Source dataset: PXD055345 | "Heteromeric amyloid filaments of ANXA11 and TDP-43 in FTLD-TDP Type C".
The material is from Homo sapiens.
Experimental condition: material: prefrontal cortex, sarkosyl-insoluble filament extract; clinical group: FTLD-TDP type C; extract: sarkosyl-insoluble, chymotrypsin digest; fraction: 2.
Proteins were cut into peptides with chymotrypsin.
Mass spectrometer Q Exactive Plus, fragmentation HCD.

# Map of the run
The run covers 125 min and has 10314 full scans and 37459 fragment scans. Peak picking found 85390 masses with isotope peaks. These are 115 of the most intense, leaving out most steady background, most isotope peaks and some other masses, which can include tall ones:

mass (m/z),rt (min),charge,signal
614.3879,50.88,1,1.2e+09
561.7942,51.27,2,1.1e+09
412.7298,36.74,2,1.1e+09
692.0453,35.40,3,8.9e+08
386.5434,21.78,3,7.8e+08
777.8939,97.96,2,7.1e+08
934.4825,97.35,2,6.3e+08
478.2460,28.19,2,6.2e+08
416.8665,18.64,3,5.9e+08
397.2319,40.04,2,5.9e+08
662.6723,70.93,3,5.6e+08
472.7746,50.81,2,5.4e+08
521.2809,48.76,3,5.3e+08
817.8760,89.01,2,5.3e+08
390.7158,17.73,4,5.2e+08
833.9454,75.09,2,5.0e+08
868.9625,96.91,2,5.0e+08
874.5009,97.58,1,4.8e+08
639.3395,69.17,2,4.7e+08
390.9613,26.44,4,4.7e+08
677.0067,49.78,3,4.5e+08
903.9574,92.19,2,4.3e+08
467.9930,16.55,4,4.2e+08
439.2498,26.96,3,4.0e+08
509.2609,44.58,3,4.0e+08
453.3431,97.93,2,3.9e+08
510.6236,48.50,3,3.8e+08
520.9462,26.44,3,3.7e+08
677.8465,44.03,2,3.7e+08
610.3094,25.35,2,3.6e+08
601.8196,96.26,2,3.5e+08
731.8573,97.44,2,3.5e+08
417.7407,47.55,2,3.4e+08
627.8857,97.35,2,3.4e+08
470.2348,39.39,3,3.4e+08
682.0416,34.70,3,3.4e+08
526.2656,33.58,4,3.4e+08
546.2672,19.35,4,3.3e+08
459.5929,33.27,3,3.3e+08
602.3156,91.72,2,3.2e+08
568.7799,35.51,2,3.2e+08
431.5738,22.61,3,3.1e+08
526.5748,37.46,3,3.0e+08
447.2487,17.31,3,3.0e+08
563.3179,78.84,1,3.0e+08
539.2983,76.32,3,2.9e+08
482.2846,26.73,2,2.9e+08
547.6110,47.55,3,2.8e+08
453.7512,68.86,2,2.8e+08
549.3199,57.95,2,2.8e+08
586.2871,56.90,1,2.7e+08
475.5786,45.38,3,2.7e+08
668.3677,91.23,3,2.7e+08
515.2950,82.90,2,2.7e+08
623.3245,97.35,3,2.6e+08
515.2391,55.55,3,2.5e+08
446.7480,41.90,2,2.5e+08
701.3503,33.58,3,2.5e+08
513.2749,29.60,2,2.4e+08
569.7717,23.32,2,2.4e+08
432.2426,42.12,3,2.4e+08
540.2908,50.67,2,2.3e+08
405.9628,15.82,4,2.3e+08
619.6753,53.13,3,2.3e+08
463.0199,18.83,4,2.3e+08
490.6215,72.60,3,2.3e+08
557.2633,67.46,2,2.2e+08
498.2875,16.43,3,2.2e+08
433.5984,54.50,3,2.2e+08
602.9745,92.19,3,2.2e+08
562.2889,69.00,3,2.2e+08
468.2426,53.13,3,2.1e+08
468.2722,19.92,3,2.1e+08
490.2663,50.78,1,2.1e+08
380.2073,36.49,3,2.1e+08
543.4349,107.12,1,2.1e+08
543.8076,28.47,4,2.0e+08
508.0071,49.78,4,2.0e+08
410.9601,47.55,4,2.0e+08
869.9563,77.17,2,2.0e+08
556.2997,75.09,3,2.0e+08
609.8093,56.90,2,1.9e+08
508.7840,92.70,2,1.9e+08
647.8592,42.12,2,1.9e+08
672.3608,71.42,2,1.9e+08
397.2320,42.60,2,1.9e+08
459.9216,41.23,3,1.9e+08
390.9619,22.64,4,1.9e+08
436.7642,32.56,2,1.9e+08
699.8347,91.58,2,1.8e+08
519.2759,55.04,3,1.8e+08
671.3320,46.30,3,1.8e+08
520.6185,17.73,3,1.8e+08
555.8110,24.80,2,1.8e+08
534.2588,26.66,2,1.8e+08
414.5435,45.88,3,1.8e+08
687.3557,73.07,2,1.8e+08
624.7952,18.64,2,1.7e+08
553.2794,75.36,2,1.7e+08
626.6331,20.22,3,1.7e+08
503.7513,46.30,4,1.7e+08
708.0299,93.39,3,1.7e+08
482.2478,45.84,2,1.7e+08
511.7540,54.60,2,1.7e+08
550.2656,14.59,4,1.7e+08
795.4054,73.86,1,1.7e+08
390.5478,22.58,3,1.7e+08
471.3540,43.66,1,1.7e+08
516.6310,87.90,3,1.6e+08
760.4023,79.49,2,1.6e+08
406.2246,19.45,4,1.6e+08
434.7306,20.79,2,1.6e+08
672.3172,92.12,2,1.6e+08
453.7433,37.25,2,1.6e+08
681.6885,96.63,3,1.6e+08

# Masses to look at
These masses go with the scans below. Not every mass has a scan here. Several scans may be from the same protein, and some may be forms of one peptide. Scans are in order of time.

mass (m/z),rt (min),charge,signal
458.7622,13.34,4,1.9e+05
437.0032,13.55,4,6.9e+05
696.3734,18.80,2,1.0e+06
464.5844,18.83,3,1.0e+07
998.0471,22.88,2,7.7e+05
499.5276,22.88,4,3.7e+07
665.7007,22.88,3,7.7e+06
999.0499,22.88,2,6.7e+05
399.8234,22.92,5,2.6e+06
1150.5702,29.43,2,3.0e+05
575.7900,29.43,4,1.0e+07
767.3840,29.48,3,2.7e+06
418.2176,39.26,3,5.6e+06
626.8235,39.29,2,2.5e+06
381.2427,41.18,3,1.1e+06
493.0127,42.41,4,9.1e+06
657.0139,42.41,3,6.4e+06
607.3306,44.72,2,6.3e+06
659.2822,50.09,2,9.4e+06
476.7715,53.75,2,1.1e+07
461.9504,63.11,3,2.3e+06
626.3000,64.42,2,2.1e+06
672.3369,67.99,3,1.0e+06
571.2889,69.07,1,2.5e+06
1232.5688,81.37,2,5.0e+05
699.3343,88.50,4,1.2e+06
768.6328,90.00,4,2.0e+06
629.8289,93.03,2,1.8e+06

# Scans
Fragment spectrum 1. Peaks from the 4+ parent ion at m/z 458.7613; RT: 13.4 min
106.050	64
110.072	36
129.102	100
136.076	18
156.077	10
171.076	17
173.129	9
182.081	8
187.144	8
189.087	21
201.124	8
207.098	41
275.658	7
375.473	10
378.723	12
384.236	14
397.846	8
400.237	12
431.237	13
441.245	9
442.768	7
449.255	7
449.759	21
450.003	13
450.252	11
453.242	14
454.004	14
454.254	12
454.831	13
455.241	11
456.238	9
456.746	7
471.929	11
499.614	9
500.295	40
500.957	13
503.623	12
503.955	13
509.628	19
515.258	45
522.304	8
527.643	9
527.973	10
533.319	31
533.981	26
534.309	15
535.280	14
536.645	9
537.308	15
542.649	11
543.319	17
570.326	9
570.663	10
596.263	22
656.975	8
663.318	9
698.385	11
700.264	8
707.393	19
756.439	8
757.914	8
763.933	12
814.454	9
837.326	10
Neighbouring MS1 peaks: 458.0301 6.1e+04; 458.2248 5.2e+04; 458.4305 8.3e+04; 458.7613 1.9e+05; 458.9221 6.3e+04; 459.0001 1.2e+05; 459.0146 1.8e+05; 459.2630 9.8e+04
Putative peptide: DRKDIKKGEKNTIVTS (99%)
Assigned peaks: y1 = 106.050; y2-H2O = 189.087; y2 = 207.098; b6++ = 378.723; b3 = 400.237; b7++ = 442.768; parent-H2O++++ = 454.254; b12+++ = 471.929; b13+++ = 509.628; b4 = 515.258; b14+++ = 542.649; b12-H2O++ = 698.385; b12++ = 707.393; b6 = 756.439; b13++ = 763.933

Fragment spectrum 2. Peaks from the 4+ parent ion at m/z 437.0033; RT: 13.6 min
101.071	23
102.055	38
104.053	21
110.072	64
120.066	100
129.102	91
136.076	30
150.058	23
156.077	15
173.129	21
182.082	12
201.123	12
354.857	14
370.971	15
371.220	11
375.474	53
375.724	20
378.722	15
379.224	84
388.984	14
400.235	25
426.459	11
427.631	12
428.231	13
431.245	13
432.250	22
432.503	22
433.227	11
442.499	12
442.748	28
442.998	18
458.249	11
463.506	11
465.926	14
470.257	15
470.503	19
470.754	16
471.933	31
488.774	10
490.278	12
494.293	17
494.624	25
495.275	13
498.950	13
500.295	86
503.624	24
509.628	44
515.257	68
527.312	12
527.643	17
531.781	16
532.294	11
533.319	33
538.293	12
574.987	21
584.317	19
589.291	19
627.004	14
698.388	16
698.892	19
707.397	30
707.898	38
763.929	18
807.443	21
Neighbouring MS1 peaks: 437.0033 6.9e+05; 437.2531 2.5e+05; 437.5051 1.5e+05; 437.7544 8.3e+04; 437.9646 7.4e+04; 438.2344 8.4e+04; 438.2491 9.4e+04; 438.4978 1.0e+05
Against scan 1, the neutral mass is about 87.03 Da lighter. Shared peaks include scan 1's b3, b4, b6++, b12++, b12+++, b13++ and b13+++. Moved by the same mass: scan 1's y2 to 120.066 (y1 here).
Putative peptide: DRKDIKKGEKNTIVT (99%)
Assigned peaks: y1-H2O = 102.055; y1 = 120.066; y2-H2O = 201.123; b6++ = 378.722; b3 = 400.235; y8++ = 431.245; parent-H2O++++ = 432.503; b12+++ = 471.933; b13+++ = 509.628; b4 = 515.257; b12-H2O++ = 698.388; b12-NH3++ = 698.892; b12++ = 707.397; b12++ iso1 = 707.898; b13++ = 763.929

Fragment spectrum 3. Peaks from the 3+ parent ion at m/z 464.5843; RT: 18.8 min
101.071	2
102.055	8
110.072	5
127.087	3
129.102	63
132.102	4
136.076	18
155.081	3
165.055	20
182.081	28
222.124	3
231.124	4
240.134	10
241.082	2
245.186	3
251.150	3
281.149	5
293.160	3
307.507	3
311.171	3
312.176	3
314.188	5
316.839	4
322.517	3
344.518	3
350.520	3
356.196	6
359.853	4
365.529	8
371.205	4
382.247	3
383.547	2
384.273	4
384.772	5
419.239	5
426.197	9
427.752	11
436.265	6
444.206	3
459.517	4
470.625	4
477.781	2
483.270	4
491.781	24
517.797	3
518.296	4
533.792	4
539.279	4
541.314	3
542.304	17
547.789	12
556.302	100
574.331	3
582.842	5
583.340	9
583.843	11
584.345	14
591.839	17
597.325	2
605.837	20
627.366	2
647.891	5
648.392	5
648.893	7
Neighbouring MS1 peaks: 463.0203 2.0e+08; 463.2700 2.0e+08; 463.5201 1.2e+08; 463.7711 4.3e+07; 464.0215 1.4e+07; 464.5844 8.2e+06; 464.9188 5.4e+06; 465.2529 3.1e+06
Putative peptide: RRAKDINQEVY (99%)
Assigned peaks: imm. Q = 101.071; imm. E = 102.055; imm. Y = 136.076; y1 = 182.081; y2 = 281.149; b5++ = 314.188; b7-NH3++ = 419.239; b7++ = 427.752; b8-NH3++ = 483.270; b8++ = 491.781; b9-NH3++ = 547.789; b9++ = 556.302; b10-NH3++ = 597.325; b10++ = 605.837; b5 = 627.366

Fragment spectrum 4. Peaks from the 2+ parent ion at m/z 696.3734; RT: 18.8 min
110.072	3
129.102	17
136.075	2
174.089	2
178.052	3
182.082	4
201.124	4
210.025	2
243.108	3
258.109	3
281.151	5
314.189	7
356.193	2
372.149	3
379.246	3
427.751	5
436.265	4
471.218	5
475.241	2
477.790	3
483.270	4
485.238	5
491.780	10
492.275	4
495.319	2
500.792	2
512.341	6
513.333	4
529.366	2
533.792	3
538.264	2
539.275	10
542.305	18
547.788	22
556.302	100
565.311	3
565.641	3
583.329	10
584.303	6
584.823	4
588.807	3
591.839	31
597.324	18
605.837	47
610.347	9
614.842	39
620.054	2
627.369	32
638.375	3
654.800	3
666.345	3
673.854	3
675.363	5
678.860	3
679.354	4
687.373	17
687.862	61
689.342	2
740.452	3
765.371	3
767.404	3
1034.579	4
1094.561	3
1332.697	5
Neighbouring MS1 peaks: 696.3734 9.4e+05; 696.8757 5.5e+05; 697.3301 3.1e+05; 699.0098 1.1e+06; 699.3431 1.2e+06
The same neutral mass as scan 3, in a different charge state and at about the same time. Shared peaks include scan 3's b5, b5++, b7++, b8++, b9++, b10++, y1 and y2.
Putative peptide: RRAKDINQEVY (99%)
Assigned peaks: imm. Y = 136.075; y1 = 182.082; internal NQ = 243.108; internal QE = 258.109; y2 = 281.151; b5++ = 314.189; internal INQ = 356.193; internal NQE = 372.149; b7++ = 427.751; internal DINQ = 471.218; b8-NH3++ = 483.270; internal INQE = 485.238; b8++ = 491.780; b4-NH3 = 495.319; b4 = 512.341; b9-NH3++ = 547.788; b9++ = 556.302; b10-NH3++ = 597.324; b10++ = 605.837; b5-NH3 = 610.347; b5 = 627.369; parent-H2O++ = 687.373; parent-NH3++ = 687.862; b6 = 740.452; y6 = 765.371; b9-NH3 = 1094.561

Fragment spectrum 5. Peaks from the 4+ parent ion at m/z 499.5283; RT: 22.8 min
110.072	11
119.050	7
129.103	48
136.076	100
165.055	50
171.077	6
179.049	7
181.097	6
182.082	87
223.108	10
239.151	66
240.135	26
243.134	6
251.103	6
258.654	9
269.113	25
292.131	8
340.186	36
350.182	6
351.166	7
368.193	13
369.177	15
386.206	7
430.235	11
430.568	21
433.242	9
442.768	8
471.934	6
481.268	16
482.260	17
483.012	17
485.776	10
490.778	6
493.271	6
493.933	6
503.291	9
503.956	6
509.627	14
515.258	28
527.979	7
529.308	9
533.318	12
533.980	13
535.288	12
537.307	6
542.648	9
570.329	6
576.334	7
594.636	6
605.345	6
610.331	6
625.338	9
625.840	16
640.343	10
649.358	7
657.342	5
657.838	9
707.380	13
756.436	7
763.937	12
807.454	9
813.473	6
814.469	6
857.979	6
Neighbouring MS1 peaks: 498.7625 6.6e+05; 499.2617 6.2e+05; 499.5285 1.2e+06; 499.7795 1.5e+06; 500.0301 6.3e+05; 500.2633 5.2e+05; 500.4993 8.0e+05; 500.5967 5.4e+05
Relative to scan 1, the neutral mass is about 163.07 Da heavier. Recurring here: that scan's b4, b6, b7++, b12+++, b13++, b13+++ and b14+++. Moved by the same mass: that scan's y1 to 269.113 (y2 here).
Putative peptide: DRKDIKKGEKNTIVTSY (99%)
Assigned peaks: imm. Y = 136.076; y1 = 182.082; y2-H2O = 251.103; y2 = 269.113; b7++ = 442.768; b12+++ = 471.934; b13+++ = 509.627; b4 = 515.258; b14+++ = 542.648; b15+++ = 576.334; b16+++ = 605.345; b5-H2O = 610.331; b6 = 756.436; b13++ = 763.937; b14++ = 813.473

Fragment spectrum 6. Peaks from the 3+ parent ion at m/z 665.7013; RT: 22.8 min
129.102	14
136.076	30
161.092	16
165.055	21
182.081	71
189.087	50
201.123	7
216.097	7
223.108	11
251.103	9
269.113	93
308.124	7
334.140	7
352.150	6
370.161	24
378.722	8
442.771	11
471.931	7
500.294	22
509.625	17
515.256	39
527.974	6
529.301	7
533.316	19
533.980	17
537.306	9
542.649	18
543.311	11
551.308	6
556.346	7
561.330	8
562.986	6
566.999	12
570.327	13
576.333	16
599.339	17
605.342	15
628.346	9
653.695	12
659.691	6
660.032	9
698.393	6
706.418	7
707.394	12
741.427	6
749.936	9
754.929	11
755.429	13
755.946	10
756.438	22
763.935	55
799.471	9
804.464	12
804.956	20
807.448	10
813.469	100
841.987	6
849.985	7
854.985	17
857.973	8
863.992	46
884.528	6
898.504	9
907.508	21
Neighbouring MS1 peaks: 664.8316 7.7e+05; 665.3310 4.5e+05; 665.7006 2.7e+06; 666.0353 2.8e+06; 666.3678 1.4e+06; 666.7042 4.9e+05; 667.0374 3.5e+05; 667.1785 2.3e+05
Same neutral mass as scan 5, at another charge and at about the same time. The peaks in common include that scan's b4, b6, b7++, b13++, b14++, y1 and y2.
Putative peptide: DRKDIKKGEKNTIVTSY (99%)
Assigned peaks: imm. Y = 136.076; internal TS-CO = 161.092; y1 = 182.081; internal TS = 189.087; internal VT = 201.123; internal NT = 216.097; y2-H2O = 251.103; y2 = 269.113; y3-H2O = 352.150; y3 = 370.161; b6++ = 378.722; b7++ = 442.771; b4 = 515.256; b5 = 628.346; parent-H2O+++ = 659.691; b12-H2O++ = 698.393; b12++ = 707.394; b13-H2O++ = 754.929; b13-NH3++ = 755.429; b6 = 756.438; b13++ = 763.935; b14-H2O++ = 804.464; b14-NH3++ = 804.956; b14++ = 813.469; b15-H2O++ = 854.985; b15++ = 863.992; b7 = 884.528; b16-H2O++ = 898.504; b16++ = 907.508

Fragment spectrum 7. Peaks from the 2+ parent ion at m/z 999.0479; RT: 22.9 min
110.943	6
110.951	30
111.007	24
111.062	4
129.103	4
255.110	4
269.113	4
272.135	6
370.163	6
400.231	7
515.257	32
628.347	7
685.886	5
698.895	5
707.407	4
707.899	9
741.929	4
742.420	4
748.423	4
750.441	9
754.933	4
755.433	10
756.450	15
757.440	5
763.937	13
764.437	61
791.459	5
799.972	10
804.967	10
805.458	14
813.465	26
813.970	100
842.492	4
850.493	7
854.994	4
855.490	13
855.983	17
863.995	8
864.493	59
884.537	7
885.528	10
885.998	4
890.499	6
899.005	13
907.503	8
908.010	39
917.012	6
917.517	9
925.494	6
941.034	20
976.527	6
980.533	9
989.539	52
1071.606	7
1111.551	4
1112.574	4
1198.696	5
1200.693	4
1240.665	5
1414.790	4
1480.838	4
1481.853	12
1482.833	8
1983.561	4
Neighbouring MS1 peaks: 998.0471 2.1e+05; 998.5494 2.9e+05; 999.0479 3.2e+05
Putative peptide: DRKDIKKGEKNTIVTSY isolated at M+2 (99%)
Assigned peaks: b2-NH3 = 255.110; y2 = 269.113; b2 = 272.135; y3 = 370.163; b3 = 400.231; b4 = 515.257; b5 = 628.347; b12++ = 707.407; b13-H2O++ = 754.933; b13-NH3++ = 755.433; b6 = 756.450; b13++ = 763.937; b13++ iso1 = 764.437; b14-NH3++ = 804.967; b14++ = 813.465; b14++ iso1 = 813.970; b15-H2O++ = 854.994; b15-NH3++ = 855.490; b15++ = 863.995; b15++ iso1 = 864.493; b7 = 884.537; b16-NH3++ = 899.005; b16++ = 907.503; b16++ iso1 = 908.010; y8 = 925.494; parent-NH3++ = 989.539; y10 = 1111.551; b10 = 1198.696; y13 = 1480.838; y13 iso1 = 1481.853

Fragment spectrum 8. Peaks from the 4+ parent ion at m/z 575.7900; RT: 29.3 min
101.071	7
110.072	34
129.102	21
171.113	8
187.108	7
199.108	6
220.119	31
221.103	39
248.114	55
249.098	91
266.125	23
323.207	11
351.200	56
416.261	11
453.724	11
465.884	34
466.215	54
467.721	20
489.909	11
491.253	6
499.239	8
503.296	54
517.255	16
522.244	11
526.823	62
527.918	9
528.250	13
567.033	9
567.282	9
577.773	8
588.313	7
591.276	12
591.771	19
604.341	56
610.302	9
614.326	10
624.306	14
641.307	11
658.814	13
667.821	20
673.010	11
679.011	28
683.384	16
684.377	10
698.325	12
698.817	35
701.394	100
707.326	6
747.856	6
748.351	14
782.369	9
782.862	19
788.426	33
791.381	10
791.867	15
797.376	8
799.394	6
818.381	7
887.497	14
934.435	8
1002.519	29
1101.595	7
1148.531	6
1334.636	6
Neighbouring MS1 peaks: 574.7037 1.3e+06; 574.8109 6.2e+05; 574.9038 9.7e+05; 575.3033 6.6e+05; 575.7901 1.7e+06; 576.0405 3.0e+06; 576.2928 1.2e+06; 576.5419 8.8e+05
Putative peptide: QHPPKDSSGQHVDVSPTSQRL (99%)
Assigned peaks: a1 = 101.071; imm. H = 110.072; internal PT-CO = 171.113; internal VS = 187.108; internal PT = 199.108; b2-H2O = 248.114; b2-NH3 = 249.098; b2 = 266.125; internal PPK = 323.207; y6++ = 351.200; y3 = 416.261; b9++ = 467.721; y4 = 503.296; b11-H2O++ = 591.276; b11-NH3++ = 591.771; y5 = 604.341; b12-NH3++ = 641.307; y19+++ = 679.011; y6-H2O = 683.384; b13-H2O++ = 698.325; b13-NH3++ = 698.817; y6 = 701.394; b13++ = 707.326; b14-H2O++ = 747.856; b14-NH3++ = 748.351; y7 = 788.426; b15-H2O++ = 791.381; b15-NH3++ = 791.867; y15++ = 799.394; y8 = 887.497; b9 = 934.435; y9 = 1002.519; y10 = 1101.595

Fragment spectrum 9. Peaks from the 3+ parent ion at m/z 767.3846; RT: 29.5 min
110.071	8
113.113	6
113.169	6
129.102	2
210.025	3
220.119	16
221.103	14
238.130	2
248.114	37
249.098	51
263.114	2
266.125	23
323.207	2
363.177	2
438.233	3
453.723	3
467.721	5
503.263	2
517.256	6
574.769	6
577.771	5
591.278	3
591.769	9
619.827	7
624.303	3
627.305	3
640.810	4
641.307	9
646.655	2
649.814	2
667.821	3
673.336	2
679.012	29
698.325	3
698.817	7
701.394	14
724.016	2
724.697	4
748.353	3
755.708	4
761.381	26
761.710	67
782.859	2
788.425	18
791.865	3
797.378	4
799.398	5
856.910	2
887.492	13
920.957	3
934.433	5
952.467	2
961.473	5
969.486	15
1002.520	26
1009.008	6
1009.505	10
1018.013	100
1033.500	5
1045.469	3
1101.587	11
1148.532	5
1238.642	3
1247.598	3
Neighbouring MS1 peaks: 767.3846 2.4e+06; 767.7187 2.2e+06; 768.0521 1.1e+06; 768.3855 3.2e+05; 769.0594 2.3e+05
The same neutral mass as scan 8, at another charge and at about the same time. The peaks in common include scan 8's b9++, y6, y7, y8, y9, y10, y15++ and y19+++.
Putative peptide: QHPPKDSSGQHVDVSPTSQRL (99%)
Assigned peaks: imm. H = 110.071; a2 = 238.130; b2-H2O = 248.114; b2-NH3 = 249.098; b2 = 266.125; internal PPK = 323.207; b3 = 363.177; internal PPKD = 438.233; b9++ = 467.721; b11-H2O++ = 591.278; b11-NH3++ = 591.769; y11++ = 619.827; b12-H2O++ = 640.810; b12-NH3++ = 641.307; y18+++ = 646.655; b12++ = 649.814; y19+++ = 679.012; b13-H2O++ = 698.325; b13-NH3++ = 698.817; y6 = 701.394; y20+++ = 724.697; b14-NH3++ = 748.353; parent-H2O+++ = 761.381; parent-NH3+++ = 761.710; y7 = 788.425; b15-NH3++ = 791.865; y15++ = 799.398; y16++ = 856.910; y8 = 887.492; y17++ = 920.957; b9 = 934.433; y18++ = 969.486; y9 = 1002.520; y19-H2O++ = 1009.008; y19-NH3++ = 1009.505; y19++ = 1018.013; b10-NH3 = 1045.469; y10 = 1101.587; y11 = 1238.642

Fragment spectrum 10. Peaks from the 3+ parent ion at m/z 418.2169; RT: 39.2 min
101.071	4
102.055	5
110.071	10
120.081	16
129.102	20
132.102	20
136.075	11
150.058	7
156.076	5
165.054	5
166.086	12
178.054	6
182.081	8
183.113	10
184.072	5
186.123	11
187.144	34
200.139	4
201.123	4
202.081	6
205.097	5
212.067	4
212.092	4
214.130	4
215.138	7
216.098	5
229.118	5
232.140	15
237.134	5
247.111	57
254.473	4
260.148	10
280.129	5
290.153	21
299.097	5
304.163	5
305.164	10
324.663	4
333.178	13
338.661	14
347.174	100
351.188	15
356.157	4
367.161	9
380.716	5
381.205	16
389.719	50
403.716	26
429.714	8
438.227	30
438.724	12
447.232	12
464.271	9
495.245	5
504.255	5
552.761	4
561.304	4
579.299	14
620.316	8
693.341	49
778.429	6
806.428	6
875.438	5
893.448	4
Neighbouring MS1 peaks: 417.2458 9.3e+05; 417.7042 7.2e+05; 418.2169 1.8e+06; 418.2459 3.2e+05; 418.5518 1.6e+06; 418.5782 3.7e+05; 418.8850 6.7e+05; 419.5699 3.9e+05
Putative peptide: RGHLDNISNNL (99%)
Assigned peaks: imm. H = 110.071; y1 = 132.102; internal IS-H2O = 183.113; internal SN-H2O = 184.072; internal IS = 201.123; internal SN = 202.081; b2 = 214.130; y2-NH3 = 229.118; b5++ = 290.153; b3-H2O = 333.178; b6-NH3++ = 338.661; b6++ = 347.174; b3 = 351.188; b7++ = 403.716; b8-H2O++ = 438.227; b8-NH3++ = 438.724; b8++ = 447.232; b4 = 464.271; b9-H2O++ = 495.245; b9++ = 504.255; b10-NH3++ = 552.761; b5 = 579.299; b6 = 693.341; a7 = 778.429; b7 = 806.428; b8-H2O = 875.438

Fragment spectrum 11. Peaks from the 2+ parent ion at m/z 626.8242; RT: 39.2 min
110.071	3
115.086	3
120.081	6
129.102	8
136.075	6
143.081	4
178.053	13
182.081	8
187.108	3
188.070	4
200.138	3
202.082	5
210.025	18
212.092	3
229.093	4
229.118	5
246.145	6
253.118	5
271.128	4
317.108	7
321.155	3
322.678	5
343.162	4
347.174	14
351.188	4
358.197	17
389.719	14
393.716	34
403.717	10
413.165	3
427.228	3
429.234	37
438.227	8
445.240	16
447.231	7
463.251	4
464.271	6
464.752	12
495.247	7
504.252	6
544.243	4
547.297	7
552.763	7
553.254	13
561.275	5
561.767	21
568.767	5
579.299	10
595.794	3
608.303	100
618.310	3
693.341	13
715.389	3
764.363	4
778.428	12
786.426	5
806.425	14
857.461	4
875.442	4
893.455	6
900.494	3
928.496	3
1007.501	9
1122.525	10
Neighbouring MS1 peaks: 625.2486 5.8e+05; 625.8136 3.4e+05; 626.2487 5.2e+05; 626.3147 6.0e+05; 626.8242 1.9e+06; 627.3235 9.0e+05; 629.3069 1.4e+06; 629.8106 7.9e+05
The same neutral mass as scan 10, in a different charge state and at about the same time. The peaks in common include scan 10's b4, b5, b6, b6++, b7, b7++, b8++ and b9++.
Putative peptide: RGHLDNISNNL (99%)
Assigned peaks: imm. H = 110.071; y2-NH3 = 229.118; y2 = 246.145; y3-NH3 = 343.162; b6++ = 347.174; b3 = 351.188; b7++ = 403.717; b8-H2O++ = 438.227; b8++ = 447.231; b4 = 464.271; b9-H2O++ = 495.247; b9++ = 504.252; b10-NH3++ = 552.763; b10++ = 561.275; b5 = 579.299; parent-NH3++ = 618.310; b6 = 693.341; a7 = 778.428; b7 = 806.425; b8-H2O = 875.442; b8 = 893.455; b9 = 1007.501

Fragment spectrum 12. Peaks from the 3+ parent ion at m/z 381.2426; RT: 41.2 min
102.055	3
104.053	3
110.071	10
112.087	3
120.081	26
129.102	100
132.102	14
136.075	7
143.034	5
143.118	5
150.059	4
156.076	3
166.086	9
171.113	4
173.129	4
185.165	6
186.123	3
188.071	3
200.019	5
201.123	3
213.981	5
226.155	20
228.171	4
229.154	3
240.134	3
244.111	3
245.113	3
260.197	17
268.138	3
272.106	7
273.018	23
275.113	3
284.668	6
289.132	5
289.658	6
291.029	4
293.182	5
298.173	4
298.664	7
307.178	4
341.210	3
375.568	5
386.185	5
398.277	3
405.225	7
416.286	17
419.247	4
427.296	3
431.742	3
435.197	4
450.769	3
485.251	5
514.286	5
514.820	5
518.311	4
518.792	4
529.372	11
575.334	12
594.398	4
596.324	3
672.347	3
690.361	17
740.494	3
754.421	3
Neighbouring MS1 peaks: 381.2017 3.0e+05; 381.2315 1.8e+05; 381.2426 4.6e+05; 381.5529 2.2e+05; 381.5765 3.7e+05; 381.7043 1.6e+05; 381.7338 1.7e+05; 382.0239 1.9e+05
Putative peptide: KC(cam)PKVIGVKL (99%)
Assigned peaks: y1 = 132.102; y2 = 260.197; b2-NH3 = 272.106; b2 = 289.132; b5-H2O++ = 298.173; b5-NH3++ = 298.664; b5++ = 307.178; parent-NH3+++ = 375.568; b3 = 386.185; y4-H2O = 398.277; y4 = 416.286; y8++ = 427.296; internal C(cam)PKV = 485.251; y5 = 529.372; internal PKVIGV = 594.398; b5-NH3 = 596.324

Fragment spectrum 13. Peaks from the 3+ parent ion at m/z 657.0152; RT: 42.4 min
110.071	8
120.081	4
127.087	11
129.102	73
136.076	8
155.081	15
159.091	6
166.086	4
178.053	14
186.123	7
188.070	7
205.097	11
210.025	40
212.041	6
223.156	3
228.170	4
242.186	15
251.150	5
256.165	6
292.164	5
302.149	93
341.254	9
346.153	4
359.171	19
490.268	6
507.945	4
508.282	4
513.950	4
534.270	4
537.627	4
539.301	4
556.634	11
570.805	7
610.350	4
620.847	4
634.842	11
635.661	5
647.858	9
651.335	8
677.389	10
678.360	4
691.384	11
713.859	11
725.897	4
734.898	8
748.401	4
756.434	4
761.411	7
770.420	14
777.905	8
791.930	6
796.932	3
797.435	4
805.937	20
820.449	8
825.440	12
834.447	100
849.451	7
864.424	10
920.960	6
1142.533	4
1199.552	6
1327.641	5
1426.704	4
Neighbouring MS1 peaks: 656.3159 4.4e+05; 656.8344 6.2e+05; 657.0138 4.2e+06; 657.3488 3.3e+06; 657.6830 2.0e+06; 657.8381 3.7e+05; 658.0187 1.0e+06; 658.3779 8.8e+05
Putative peptide: IKVKGKC(cam)TTDHISAAGPW (98%)
Assigned peaks: imm. H = 110.071; internal GP-CO = 127.087; internal GP = 155.081; imm. W = 159.091; internal KG = 186.123; y1 = 205.097; internal HI-CO = 223.156; internal KV = 228.170; b2 = 242.186; internal HI = 251.150; y2 = 302.149; b3 = 341.254; internal GKC(cam) = 346.153; y3 = 359.171; b11++ = 634.842; parent-NH3+++ = 651.335; b12++ = 691.384; b13-H2O++ = 725.897; b13++ = 734.898; b14-H2O++ = 761.411; b14++ = 770.420; b15-H2O++ = 796.932; b15-H2O++ iso1 = 797.435; b15++ = 805.937; b16-H2O++ = 825.440; b16++ = 834.447; y16++ = 864.424

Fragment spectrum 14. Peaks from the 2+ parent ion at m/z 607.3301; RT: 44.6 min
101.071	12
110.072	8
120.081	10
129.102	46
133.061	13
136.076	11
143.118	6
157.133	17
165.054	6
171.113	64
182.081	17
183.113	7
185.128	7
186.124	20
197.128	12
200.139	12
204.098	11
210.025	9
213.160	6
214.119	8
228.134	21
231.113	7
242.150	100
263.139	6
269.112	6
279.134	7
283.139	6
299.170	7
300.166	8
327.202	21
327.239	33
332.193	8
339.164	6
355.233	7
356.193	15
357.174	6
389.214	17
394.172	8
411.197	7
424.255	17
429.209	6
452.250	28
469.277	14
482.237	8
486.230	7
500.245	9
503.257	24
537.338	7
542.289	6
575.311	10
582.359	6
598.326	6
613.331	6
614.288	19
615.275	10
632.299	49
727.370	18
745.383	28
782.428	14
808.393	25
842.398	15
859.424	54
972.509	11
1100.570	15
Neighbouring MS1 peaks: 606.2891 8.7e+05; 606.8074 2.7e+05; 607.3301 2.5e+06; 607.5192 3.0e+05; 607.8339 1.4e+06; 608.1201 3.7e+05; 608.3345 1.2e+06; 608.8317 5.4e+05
Putative peptide: IGAINIENGKAN (99%)
Assigned peaks: y1 = 133.061; a2 = 143.118; internal AI-CO = 157.133; b2 = 171.113; internal AI = 185.128; internal GK = 186.124; internal KA = 200.139; y2 = 204.098; internal IN = 228.134; b3 = 242.150; internal AIN = 299.170; internal NGK = 300.166; a4 = 327.239; y3 = 332.193; internal NIE-H2O = 339.164; b4 = 355.233; internal GAIN = 356.193; internal NIE = 357.174; y4 = 389.214; internal ENGK = 429.209; b5-NH3 = 452.250; b5 = 469.277; y5-NH3 = 486.230; y5 = 503.257; b6 = 582.359; parent-H2O++ = 598.326; y6-H2O = 614.288; y6-NH3 = 615.275; y6 = 632.299; y7-H2O = 727.370; y7 = 745.383; y8-NH3 = 842.398; y8 = 859.424; y9 = 972.509; y11 = 1100.570

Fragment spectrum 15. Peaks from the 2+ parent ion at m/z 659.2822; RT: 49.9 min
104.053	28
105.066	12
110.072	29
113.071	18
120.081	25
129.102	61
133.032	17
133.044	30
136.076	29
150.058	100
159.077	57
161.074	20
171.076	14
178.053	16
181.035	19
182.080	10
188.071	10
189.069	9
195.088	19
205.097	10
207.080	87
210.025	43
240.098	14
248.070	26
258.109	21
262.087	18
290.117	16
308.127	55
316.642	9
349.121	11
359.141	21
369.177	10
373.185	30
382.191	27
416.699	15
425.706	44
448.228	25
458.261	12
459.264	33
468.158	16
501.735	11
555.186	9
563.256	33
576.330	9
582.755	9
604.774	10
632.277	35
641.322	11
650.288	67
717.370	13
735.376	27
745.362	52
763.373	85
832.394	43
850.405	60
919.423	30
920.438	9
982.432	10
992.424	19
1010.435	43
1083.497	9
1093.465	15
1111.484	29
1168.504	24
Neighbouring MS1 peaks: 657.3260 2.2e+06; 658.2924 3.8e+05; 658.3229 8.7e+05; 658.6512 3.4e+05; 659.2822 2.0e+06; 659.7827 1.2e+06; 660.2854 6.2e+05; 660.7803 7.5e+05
Putative peptide: HGPGVDSISC(cam)TGM (99%)
Assigned peaks: imm. M = 104.053; imm. H = 110.072; imm. C(cam) = 133.044; y1 = 150.058; internal TG = 159.077; y2-H2O = 189.069; b2 = 195.088; y2 = 207.080; internal SC(cam) = 248.070; internal C(cam)T = 262.087; y3-H2O = 290.117; y3 = 308.127; b7-H2O++ = 316.642; internal PGVD = 369.177; b8-H2O++ = 373.185; b8++ = 382.191; b9-H2O++ = 416.699; b9++ = 425.706; b5 = 448.228; y4 = 468.158; y5 = 555.186; b6 = 563.256; b7-H2O = 632.277; b7 = 650.288; a8 = 735.376; b8-H2O = 745.362; b8 = 763.373; b9-H2O = 832.394; b9 = 850.405; b10-H2O = 992.424; b10 = 1010.435; b11-H2O = 1093.465; b11 = 1111.484; b12 = 1168.504

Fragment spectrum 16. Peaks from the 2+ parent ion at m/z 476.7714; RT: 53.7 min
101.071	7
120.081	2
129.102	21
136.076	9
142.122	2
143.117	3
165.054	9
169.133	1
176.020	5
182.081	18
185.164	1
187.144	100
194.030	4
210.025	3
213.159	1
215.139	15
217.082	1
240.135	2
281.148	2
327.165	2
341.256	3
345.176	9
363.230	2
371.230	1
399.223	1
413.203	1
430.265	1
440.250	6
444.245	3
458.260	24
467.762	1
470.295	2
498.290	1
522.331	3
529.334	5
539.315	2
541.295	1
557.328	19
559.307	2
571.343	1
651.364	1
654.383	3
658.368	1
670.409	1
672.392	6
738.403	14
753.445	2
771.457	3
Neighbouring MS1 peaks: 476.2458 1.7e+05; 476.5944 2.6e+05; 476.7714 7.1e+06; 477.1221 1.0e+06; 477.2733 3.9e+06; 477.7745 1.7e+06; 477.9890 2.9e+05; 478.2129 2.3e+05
Putative peptide: TLSEKIVY (99%)
Assigned peaks: imm. Y = 136.076; y1 = 182.081; internal IV-CO = 185.164; a2 = 187.144; internal IV = 213.159; b2 = 215.139; internal SE = 217.082; y2 = 281.148; internal SEK-H2O = 327.165; internal KIV = 341.256; internal SEK = 345.176; internal EKI = 371.230; b4-H2O = 413.203; internal LSEK = 458.260; parent-H2O++ = 467.762; internal EKIV = 470.295; y4 = 522.331; b5-H2O = 541.295; b5 = 559.307; y5 = 651.364; b6-H2O = 654.383; b6 = 672.392; y6 = 738.403; b7-H2O = 753.445; b7 = 771.457

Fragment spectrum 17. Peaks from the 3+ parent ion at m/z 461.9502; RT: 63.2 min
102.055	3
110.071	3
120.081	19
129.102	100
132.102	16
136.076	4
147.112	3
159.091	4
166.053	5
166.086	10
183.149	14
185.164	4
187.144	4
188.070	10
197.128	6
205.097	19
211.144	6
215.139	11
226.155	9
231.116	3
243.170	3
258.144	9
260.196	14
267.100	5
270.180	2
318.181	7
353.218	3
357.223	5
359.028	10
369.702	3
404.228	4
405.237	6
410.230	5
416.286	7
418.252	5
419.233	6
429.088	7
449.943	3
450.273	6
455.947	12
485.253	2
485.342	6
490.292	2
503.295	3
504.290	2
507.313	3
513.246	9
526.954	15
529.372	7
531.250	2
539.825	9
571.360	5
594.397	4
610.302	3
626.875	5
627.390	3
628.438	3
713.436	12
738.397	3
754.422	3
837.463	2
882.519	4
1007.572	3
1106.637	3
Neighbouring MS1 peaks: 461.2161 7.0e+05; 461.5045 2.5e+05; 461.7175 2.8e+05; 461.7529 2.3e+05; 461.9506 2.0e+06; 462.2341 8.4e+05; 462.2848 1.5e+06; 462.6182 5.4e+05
Compared with scan 12, this peptide measures about 242.12 Da heavier. The peaks in common include that scan's y1, y2, y4 and y5.
Putative peptide: ELKC(cam)PKVIGVKL (99%)
Assigned peaks: a1 = 102.055; y1 = 132.102; a2 = 215.139; y2-NH3 = 243.170; y2 = 260.196; internal VIG = 270.180; b3-H2O = 353.218; b6-H2O++ = 369.702; y4 = 416.286; b7-H2O++ = 419.233; parent-H2O+++ = 455.947; internal C(cam)PKV = 485.253; b9-H2O++ = 504.290; y9++ = 507.313; b4-H2O = 513.246; y5 = 529.372; y10++ = 571.360; internal PKVIGV = 594.397; b5-H2O = 610.302; b11++ = 626.875; y6 = 628.438; b6-H2O = 738.397; b7-H2O = 837.463; b9-H2O = 1007.572; b10-H2O = 1106.637

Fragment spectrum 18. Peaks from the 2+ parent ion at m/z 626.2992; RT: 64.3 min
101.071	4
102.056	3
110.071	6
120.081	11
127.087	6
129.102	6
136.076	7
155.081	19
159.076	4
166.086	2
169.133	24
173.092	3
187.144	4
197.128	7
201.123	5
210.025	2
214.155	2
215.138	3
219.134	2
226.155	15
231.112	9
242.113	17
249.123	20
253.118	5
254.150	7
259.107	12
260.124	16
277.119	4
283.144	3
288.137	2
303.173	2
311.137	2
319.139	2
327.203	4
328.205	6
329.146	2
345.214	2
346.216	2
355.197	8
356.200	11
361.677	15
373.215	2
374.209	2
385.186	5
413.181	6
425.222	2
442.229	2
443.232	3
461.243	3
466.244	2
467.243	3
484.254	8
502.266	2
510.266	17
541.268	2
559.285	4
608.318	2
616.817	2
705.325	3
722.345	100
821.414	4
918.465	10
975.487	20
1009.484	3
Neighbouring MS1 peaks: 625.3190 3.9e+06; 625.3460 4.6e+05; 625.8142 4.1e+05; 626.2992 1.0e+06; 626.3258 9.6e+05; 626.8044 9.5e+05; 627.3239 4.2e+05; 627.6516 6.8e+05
Putative peptide: EFGPVPDTARY (90%)
Assigned peaks: a1 = 102.056; imm. F = 120.081; internal GP-CO = 127.087; imm. Y = 136.076; internal GP = 155.081; internal PV-CO = 169.133; internal TA = 173.092; internal PV = 197.128; a2 = 249.123; internal GPV = 254.150; b2-H2O = 259.107; b2 = 277.119; y6++ = 361.677; b4-H2O = 413.181; y4 = 510.266; internal PDTAR = 541.268; y6-NH3 = 705.325; y6 = 722.345; y7 = 821.414; y8 = 918.465; y9 = 975.487

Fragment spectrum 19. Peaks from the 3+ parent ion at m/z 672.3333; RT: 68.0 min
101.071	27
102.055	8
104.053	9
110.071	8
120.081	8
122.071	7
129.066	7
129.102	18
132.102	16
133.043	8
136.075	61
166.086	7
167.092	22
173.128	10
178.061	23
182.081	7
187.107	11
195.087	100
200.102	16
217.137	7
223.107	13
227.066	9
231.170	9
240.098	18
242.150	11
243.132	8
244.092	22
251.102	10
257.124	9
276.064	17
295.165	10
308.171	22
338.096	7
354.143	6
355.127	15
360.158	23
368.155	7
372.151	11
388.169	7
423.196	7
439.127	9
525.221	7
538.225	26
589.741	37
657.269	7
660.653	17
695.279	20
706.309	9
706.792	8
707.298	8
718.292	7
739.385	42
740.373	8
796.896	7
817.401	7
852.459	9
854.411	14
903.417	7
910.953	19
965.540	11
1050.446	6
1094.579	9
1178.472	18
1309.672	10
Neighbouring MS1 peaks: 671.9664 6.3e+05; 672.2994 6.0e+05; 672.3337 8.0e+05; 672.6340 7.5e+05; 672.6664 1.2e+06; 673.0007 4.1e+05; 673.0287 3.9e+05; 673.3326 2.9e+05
Putative peptide: GHLDDPASQEIERGKSYL (99%)
Assigned peaks: imm. Q = 101.071; imm. E = 102.055; imm. H = 110.071; y1 = 132.102; imm. Y = 136.075; a2 = 167.092; b2 = 195.087; internal SY-CO = 223.107; internal EI = 243.132; internal SY = 251.102; y2 = 295.165; b3 = 308.171; b8-H2O++ = 388.169; b4 = 423.196; b5 = 538.225; b7 = 706.309; y13++ = 739.385; y14++ = 796.896; b15++ = 817.401; y7 = 852.459; y15++ = 854.411; y16++ = 910.953; y8 = 965.540; b10 = 1050.446; y9 = 1094.579; y11 = 1309.672

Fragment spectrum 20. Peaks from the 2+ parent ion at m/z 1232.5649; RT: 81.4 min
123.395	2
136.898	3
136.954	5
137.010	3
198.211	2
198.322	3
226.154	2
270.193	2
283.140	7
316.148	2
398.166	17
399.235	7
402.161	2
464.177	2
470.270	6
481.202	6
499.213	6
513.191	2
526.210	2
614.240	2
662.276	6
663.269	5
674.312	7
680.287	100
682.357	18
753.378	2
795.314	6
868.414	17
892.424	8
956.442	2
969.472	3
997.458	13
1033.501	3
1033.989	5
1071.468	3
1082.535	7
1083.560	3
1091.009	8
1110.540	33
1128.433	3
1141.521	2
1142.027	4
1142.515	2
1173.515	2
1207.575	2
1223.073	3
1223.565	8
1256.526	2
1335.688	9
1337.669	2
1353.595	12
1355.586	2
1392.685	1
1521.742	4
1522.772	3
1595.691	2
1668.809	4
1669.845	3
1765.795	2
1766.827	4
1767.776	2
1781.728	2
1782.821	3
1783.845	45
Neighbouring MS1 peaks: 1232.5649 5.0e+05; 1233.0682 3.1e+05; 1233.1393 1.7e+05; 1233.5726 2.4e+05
Putative peptide: RLEAPDADELPKGEFDPGQDTY isolated at M+1 (99%)
Assigned peaks: internal PK = 226.154; b2 = 270.193; internal PGQ = 283.140; internal DPGQ = 398.166; b3 = 399.235; internal GQDT = 402.161; b4 = 470.270; internal PGQDT = 499.213; y4 = 526.210; y6-H2O = 662.276; y6-NH3 = 663.269; internal PKGEFD = 674.312; y6 = 680.287; b6 = 682.357; b7 = 753.378; y7 = 795.314; b8 = 868.414; b16++ = 892.424; b18++ = 969.472; b9 = 997.458; b19++ = 1033.501; b20++ = 1091.009; b10 = 1110.540; y10 = 1128.433; b21++ = 1141.521; b21++ iso1 = 1142.027; b11 = 1207.575; parent-H2O++ = 1223.073; parent-NH3++ = 1223.565; y11 = 1256.526; b12 = 1335.688; y12 = 1353.595; b13 = 1392.685; b14 = 1521.742; y14 = 1595.691; b15 = 1668.809; b16-NH3 = 1766.827; b16 = 1783.845

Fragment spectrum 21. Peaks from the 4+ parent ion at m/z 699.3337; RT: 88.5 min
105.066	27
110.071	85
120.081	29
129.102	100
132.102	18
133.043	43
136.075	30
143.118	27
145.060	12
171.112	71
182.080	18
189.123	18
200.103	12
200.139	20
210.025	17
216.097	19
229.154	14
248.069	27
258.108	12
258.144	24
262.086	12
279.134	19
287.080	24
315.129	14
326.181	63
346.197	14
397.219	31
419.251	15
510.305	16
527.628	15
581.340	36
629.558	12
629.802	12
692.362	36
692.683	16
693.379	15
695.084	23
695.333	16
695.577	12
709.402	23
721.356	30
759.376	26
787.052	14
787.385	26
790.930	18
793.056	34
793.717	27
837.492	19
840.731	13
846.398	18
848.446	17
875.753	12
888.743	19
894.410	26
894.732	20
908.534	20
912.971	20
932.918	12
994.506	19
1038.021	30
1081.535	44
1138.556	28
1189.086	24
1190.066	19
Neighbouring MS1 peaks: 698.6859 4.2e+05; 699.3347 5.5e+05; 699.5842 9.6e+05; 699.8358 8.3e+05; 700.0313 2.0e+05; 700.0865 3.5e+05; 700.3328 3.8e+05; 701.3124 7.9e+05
Putative peptide: IGSC(cam)TNSSYEDMGRSAAVAKQALAHGL (99%)
Assigned peaks: imm. H = 110.071; y1 = 132.102; imm. C(cam) = 133.043; imm. Y = 136.075; a2 = 143.118; internal GS = 145.060; b2 = 171.112; y2 = 189.123; internal QA = 200.103; internal AK = 200.139; internal TN = 216.097; internal SC(cam) = 248.069; b3 = 258.144; internal C(cam)T = 262.086; y3 = 326.181; y4 = 397.219; y8++ = 419.251; y5 = 510.305; y16+++ = 527.628; y6 = 581.340; parent-NH3++++ = 695.084; parent-NH3++++ iso1 = 695.333; y7 = 709.402; y21+++ = 721.356; y22+++ = 759.376; y16++ = 790.930; y23+++ = 793.056; y8 = 837.492; y24+++ = 846.398; y17++ = 848.446; y26+++ = 894.410; y9 = 908.534; y18++ = 912.971; y19++ = 994.506; y20++ = 1038.021; y21++ = 1081.535; y22++ = 1138.556; y23++ = 1189.086

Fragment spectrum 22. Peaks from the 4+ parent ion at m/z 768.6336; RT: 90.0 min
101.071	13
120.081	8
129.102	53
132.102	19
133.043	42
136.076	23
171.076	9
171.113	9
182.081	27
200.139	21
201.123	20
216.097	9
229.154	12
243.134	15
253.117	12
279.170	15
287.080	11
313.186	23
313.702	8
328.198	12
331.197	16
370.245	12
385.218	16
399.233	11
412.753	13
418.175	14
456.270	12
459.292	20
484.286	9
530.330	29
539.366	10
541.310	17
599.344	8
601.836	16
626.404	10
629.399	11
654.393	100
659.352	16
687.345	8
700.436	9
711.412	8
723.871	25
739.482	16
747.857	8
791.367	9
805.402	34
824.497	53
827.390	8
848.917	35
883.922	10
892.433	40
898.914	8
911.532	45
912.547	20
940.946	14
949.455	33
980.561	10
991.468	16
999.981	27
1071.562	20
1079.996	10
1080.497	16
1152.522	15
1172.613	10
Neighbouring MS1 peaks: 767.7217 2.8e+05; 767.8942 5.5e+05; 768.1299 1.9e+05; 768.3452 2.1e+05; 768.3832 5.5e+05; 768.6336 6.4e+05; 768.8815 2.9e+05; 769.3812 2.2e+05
Putative peptide: DIRVGLIGSC(cam)TNSSYEDMGRSAAVAKQAL isolated at M+2 (99%)
Assigned peaks: imm. Q = 101.071; y1 = 132.102; imm. C(cam) = 133.043; imm. Y = 136.076; internal GL = 171.113; internal AK = 200.139; a2 = 201.123; internal TN = 216.097; y3-H2O = 313.186; internal AKQ = 328.198; y3 = 331.197; internal AVAK = 370.245; b3 = 385.218; internal AKQA = 399.233; b8++ = 412.753; internal IGSC(cam) = 418.175; b9++ = 456.270; y4 = 459.292; b4 = 484.286; y5 = 530.330; b5 = 541.310; y12++ = 601.836; y6 = 629.399; b6 = 654.393; y13++ = 659.352; b13++ = 687.345; y7 = 700.436; y14++ = 723.871; y15++ = 805.402; b8 = 824.497; y16++ = 848.917; y17-NH3++ = 883.922; y17++ = 892.433; b9 = 911.532; y18-NH3++ = 940.946; y18++ = 949.455; y19-NH3++ = 991.468; y19++ = 999.981; b10 = 1071.562; y20++ = 1079.996; y20++ iso1 = 1080.497; b11 = 1172.613

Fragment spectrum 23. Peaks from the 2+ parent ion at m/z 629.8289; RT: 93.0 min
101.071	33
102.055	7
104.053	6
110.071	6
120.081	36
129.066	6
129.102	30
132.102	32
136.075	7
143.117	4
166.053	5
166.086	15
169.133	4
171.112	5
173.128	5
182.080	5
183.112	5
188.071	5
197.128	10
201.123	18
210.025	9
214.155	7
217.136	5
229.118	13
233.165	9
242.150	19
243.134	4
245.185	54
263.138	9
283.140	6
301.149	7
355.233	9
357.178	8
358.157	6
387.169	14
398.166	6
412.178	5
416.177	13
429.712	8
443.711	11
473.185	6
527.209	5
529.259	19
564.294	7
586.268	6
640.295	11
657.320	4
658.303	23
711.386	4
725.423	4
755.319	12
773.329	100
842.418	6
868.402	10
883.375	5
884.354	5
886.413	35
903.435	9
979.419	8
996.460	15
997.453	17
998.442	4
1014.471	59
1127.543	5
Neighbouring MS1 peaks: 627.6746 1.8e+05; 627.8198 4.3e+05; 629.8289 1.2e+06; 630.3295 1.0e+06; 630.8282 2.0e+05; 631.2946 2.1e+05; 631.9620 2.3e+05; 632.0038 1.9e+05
Putative peptide: DGKDLEDLQIL (99%)
Assigned peaks: imm. Q = 101.071; imm. E = 102.055; y1 = 132.102; internal DL-CO = 201.123; internal LQ-CO = 214.155; internal DL = 229.118; internal LQ = 242.150; internal LE = 243.134; y2 = 245.185; b3-H2O = 283.140; b3 = 301.149; y3-H2O = 355.233; internal DLQ = 357.178; b7++ = 387.169; b4-H2O = 398.166; b4 = 416.177; b8++ = 443.711; internal DLED = 473.185; b5 = 529.259; b6-H2O = 640.295; b6 = 658.303; b7-H2O = 755.319; b7 = 773.329; b8-H2O = 868.402; b8 = 886.413; b9-H2O = 996.460; b9-NH3 = 997.453; b9 = 1014.471

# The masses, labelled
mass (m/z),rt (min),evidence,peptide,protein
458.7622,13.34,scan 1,DRKDIKKGEKNTIVTS,ACO2
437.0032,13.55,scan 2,DRKDIKKGEKNTIVT,ACO2
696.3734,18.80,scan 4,RRAKDINQEVY,ACO2
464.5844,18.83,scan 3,RRAKDINQEVY,ACO2
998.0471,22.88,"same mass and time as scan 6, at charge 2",DRKDIKKGEKNTIVTSY,ACO2
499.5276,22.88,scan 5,DRKDIKKGEKNTIVTSY,ACO2
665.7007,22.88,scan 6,DRKDIKKGEKNTIVTSY,ACO2
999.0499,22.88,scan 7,DRKDIKKGEKNTIVTSY isolated at M+2,ACO2
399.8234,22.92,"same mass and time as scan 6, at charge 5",DRKDIKKGEKNTIVTSY,ACO2
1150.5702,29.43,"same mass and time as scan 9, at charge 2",QHPPKDSSGQHVDVSPTSQRL,ACO2
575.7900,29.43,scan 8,QHPPKDSSGQHVDVSPTSQRL,ACO2
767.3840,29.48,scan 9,QHPPKDSSGQHVDVSPTSQRL,ACO2
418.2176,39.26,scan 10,RGHLDNISNNL,ACO2
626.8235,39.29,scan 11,RGHLDNISNNL,ACO2
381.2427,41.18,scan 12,KC(cam)PKVIGVKL,ACO2
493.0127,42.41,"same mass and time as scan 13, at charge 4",IKVKGKC(cam)TTDHISAAGPW,ACO2
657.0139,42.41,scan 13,IKVKGKC(cam)TTDHISAAGPW,ACO2
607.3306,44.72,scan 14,IGAINIENGKAN,ACO2
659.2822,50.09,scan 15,HGPGVDSISC(cam)TGM,ACO2
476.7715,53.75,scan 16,TLSEKIVY,ACO2
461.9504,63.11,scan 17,ELKC(cam)PKVIGVKL,ACO2
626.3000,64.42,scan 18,EFGPVPDTARY,ACO2
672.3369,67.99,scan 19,GHLDDPASQEIERGKSYL,ACO2
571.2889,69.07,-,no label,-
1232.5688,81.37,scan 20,RLEAPDADELPKGEFDPGQDTY isolated at M+1,ACO2
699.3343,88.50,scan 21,IGSC(cam)TNSSYEDMGRSAAVAKQALAHGL,ACO2
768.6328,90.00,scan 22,DIRVGLIGSC(cam)TNSSYEDMGRSAAVAKQAL isolated at M+2,ACO2
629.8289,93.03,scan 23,DGKDLEDLQIL,ACO2

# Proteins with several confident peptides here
- Scans 1, 2, 3, 4, 5, 6, 7, 8, 9, 10, 11, 12, 13, 14, 15, 16, 17, 18, 19, 20, 21, 22 and 23: 18 peptides of Aconitate hydratase, mitochondrial (ACO2, Q99798). These scans cover residues 64-89, 141-151, 223-234, 268-280, 376-408, 456-472, 523-565, 575-603, 607-617, 619-630 and 639-649 of its 780 residues.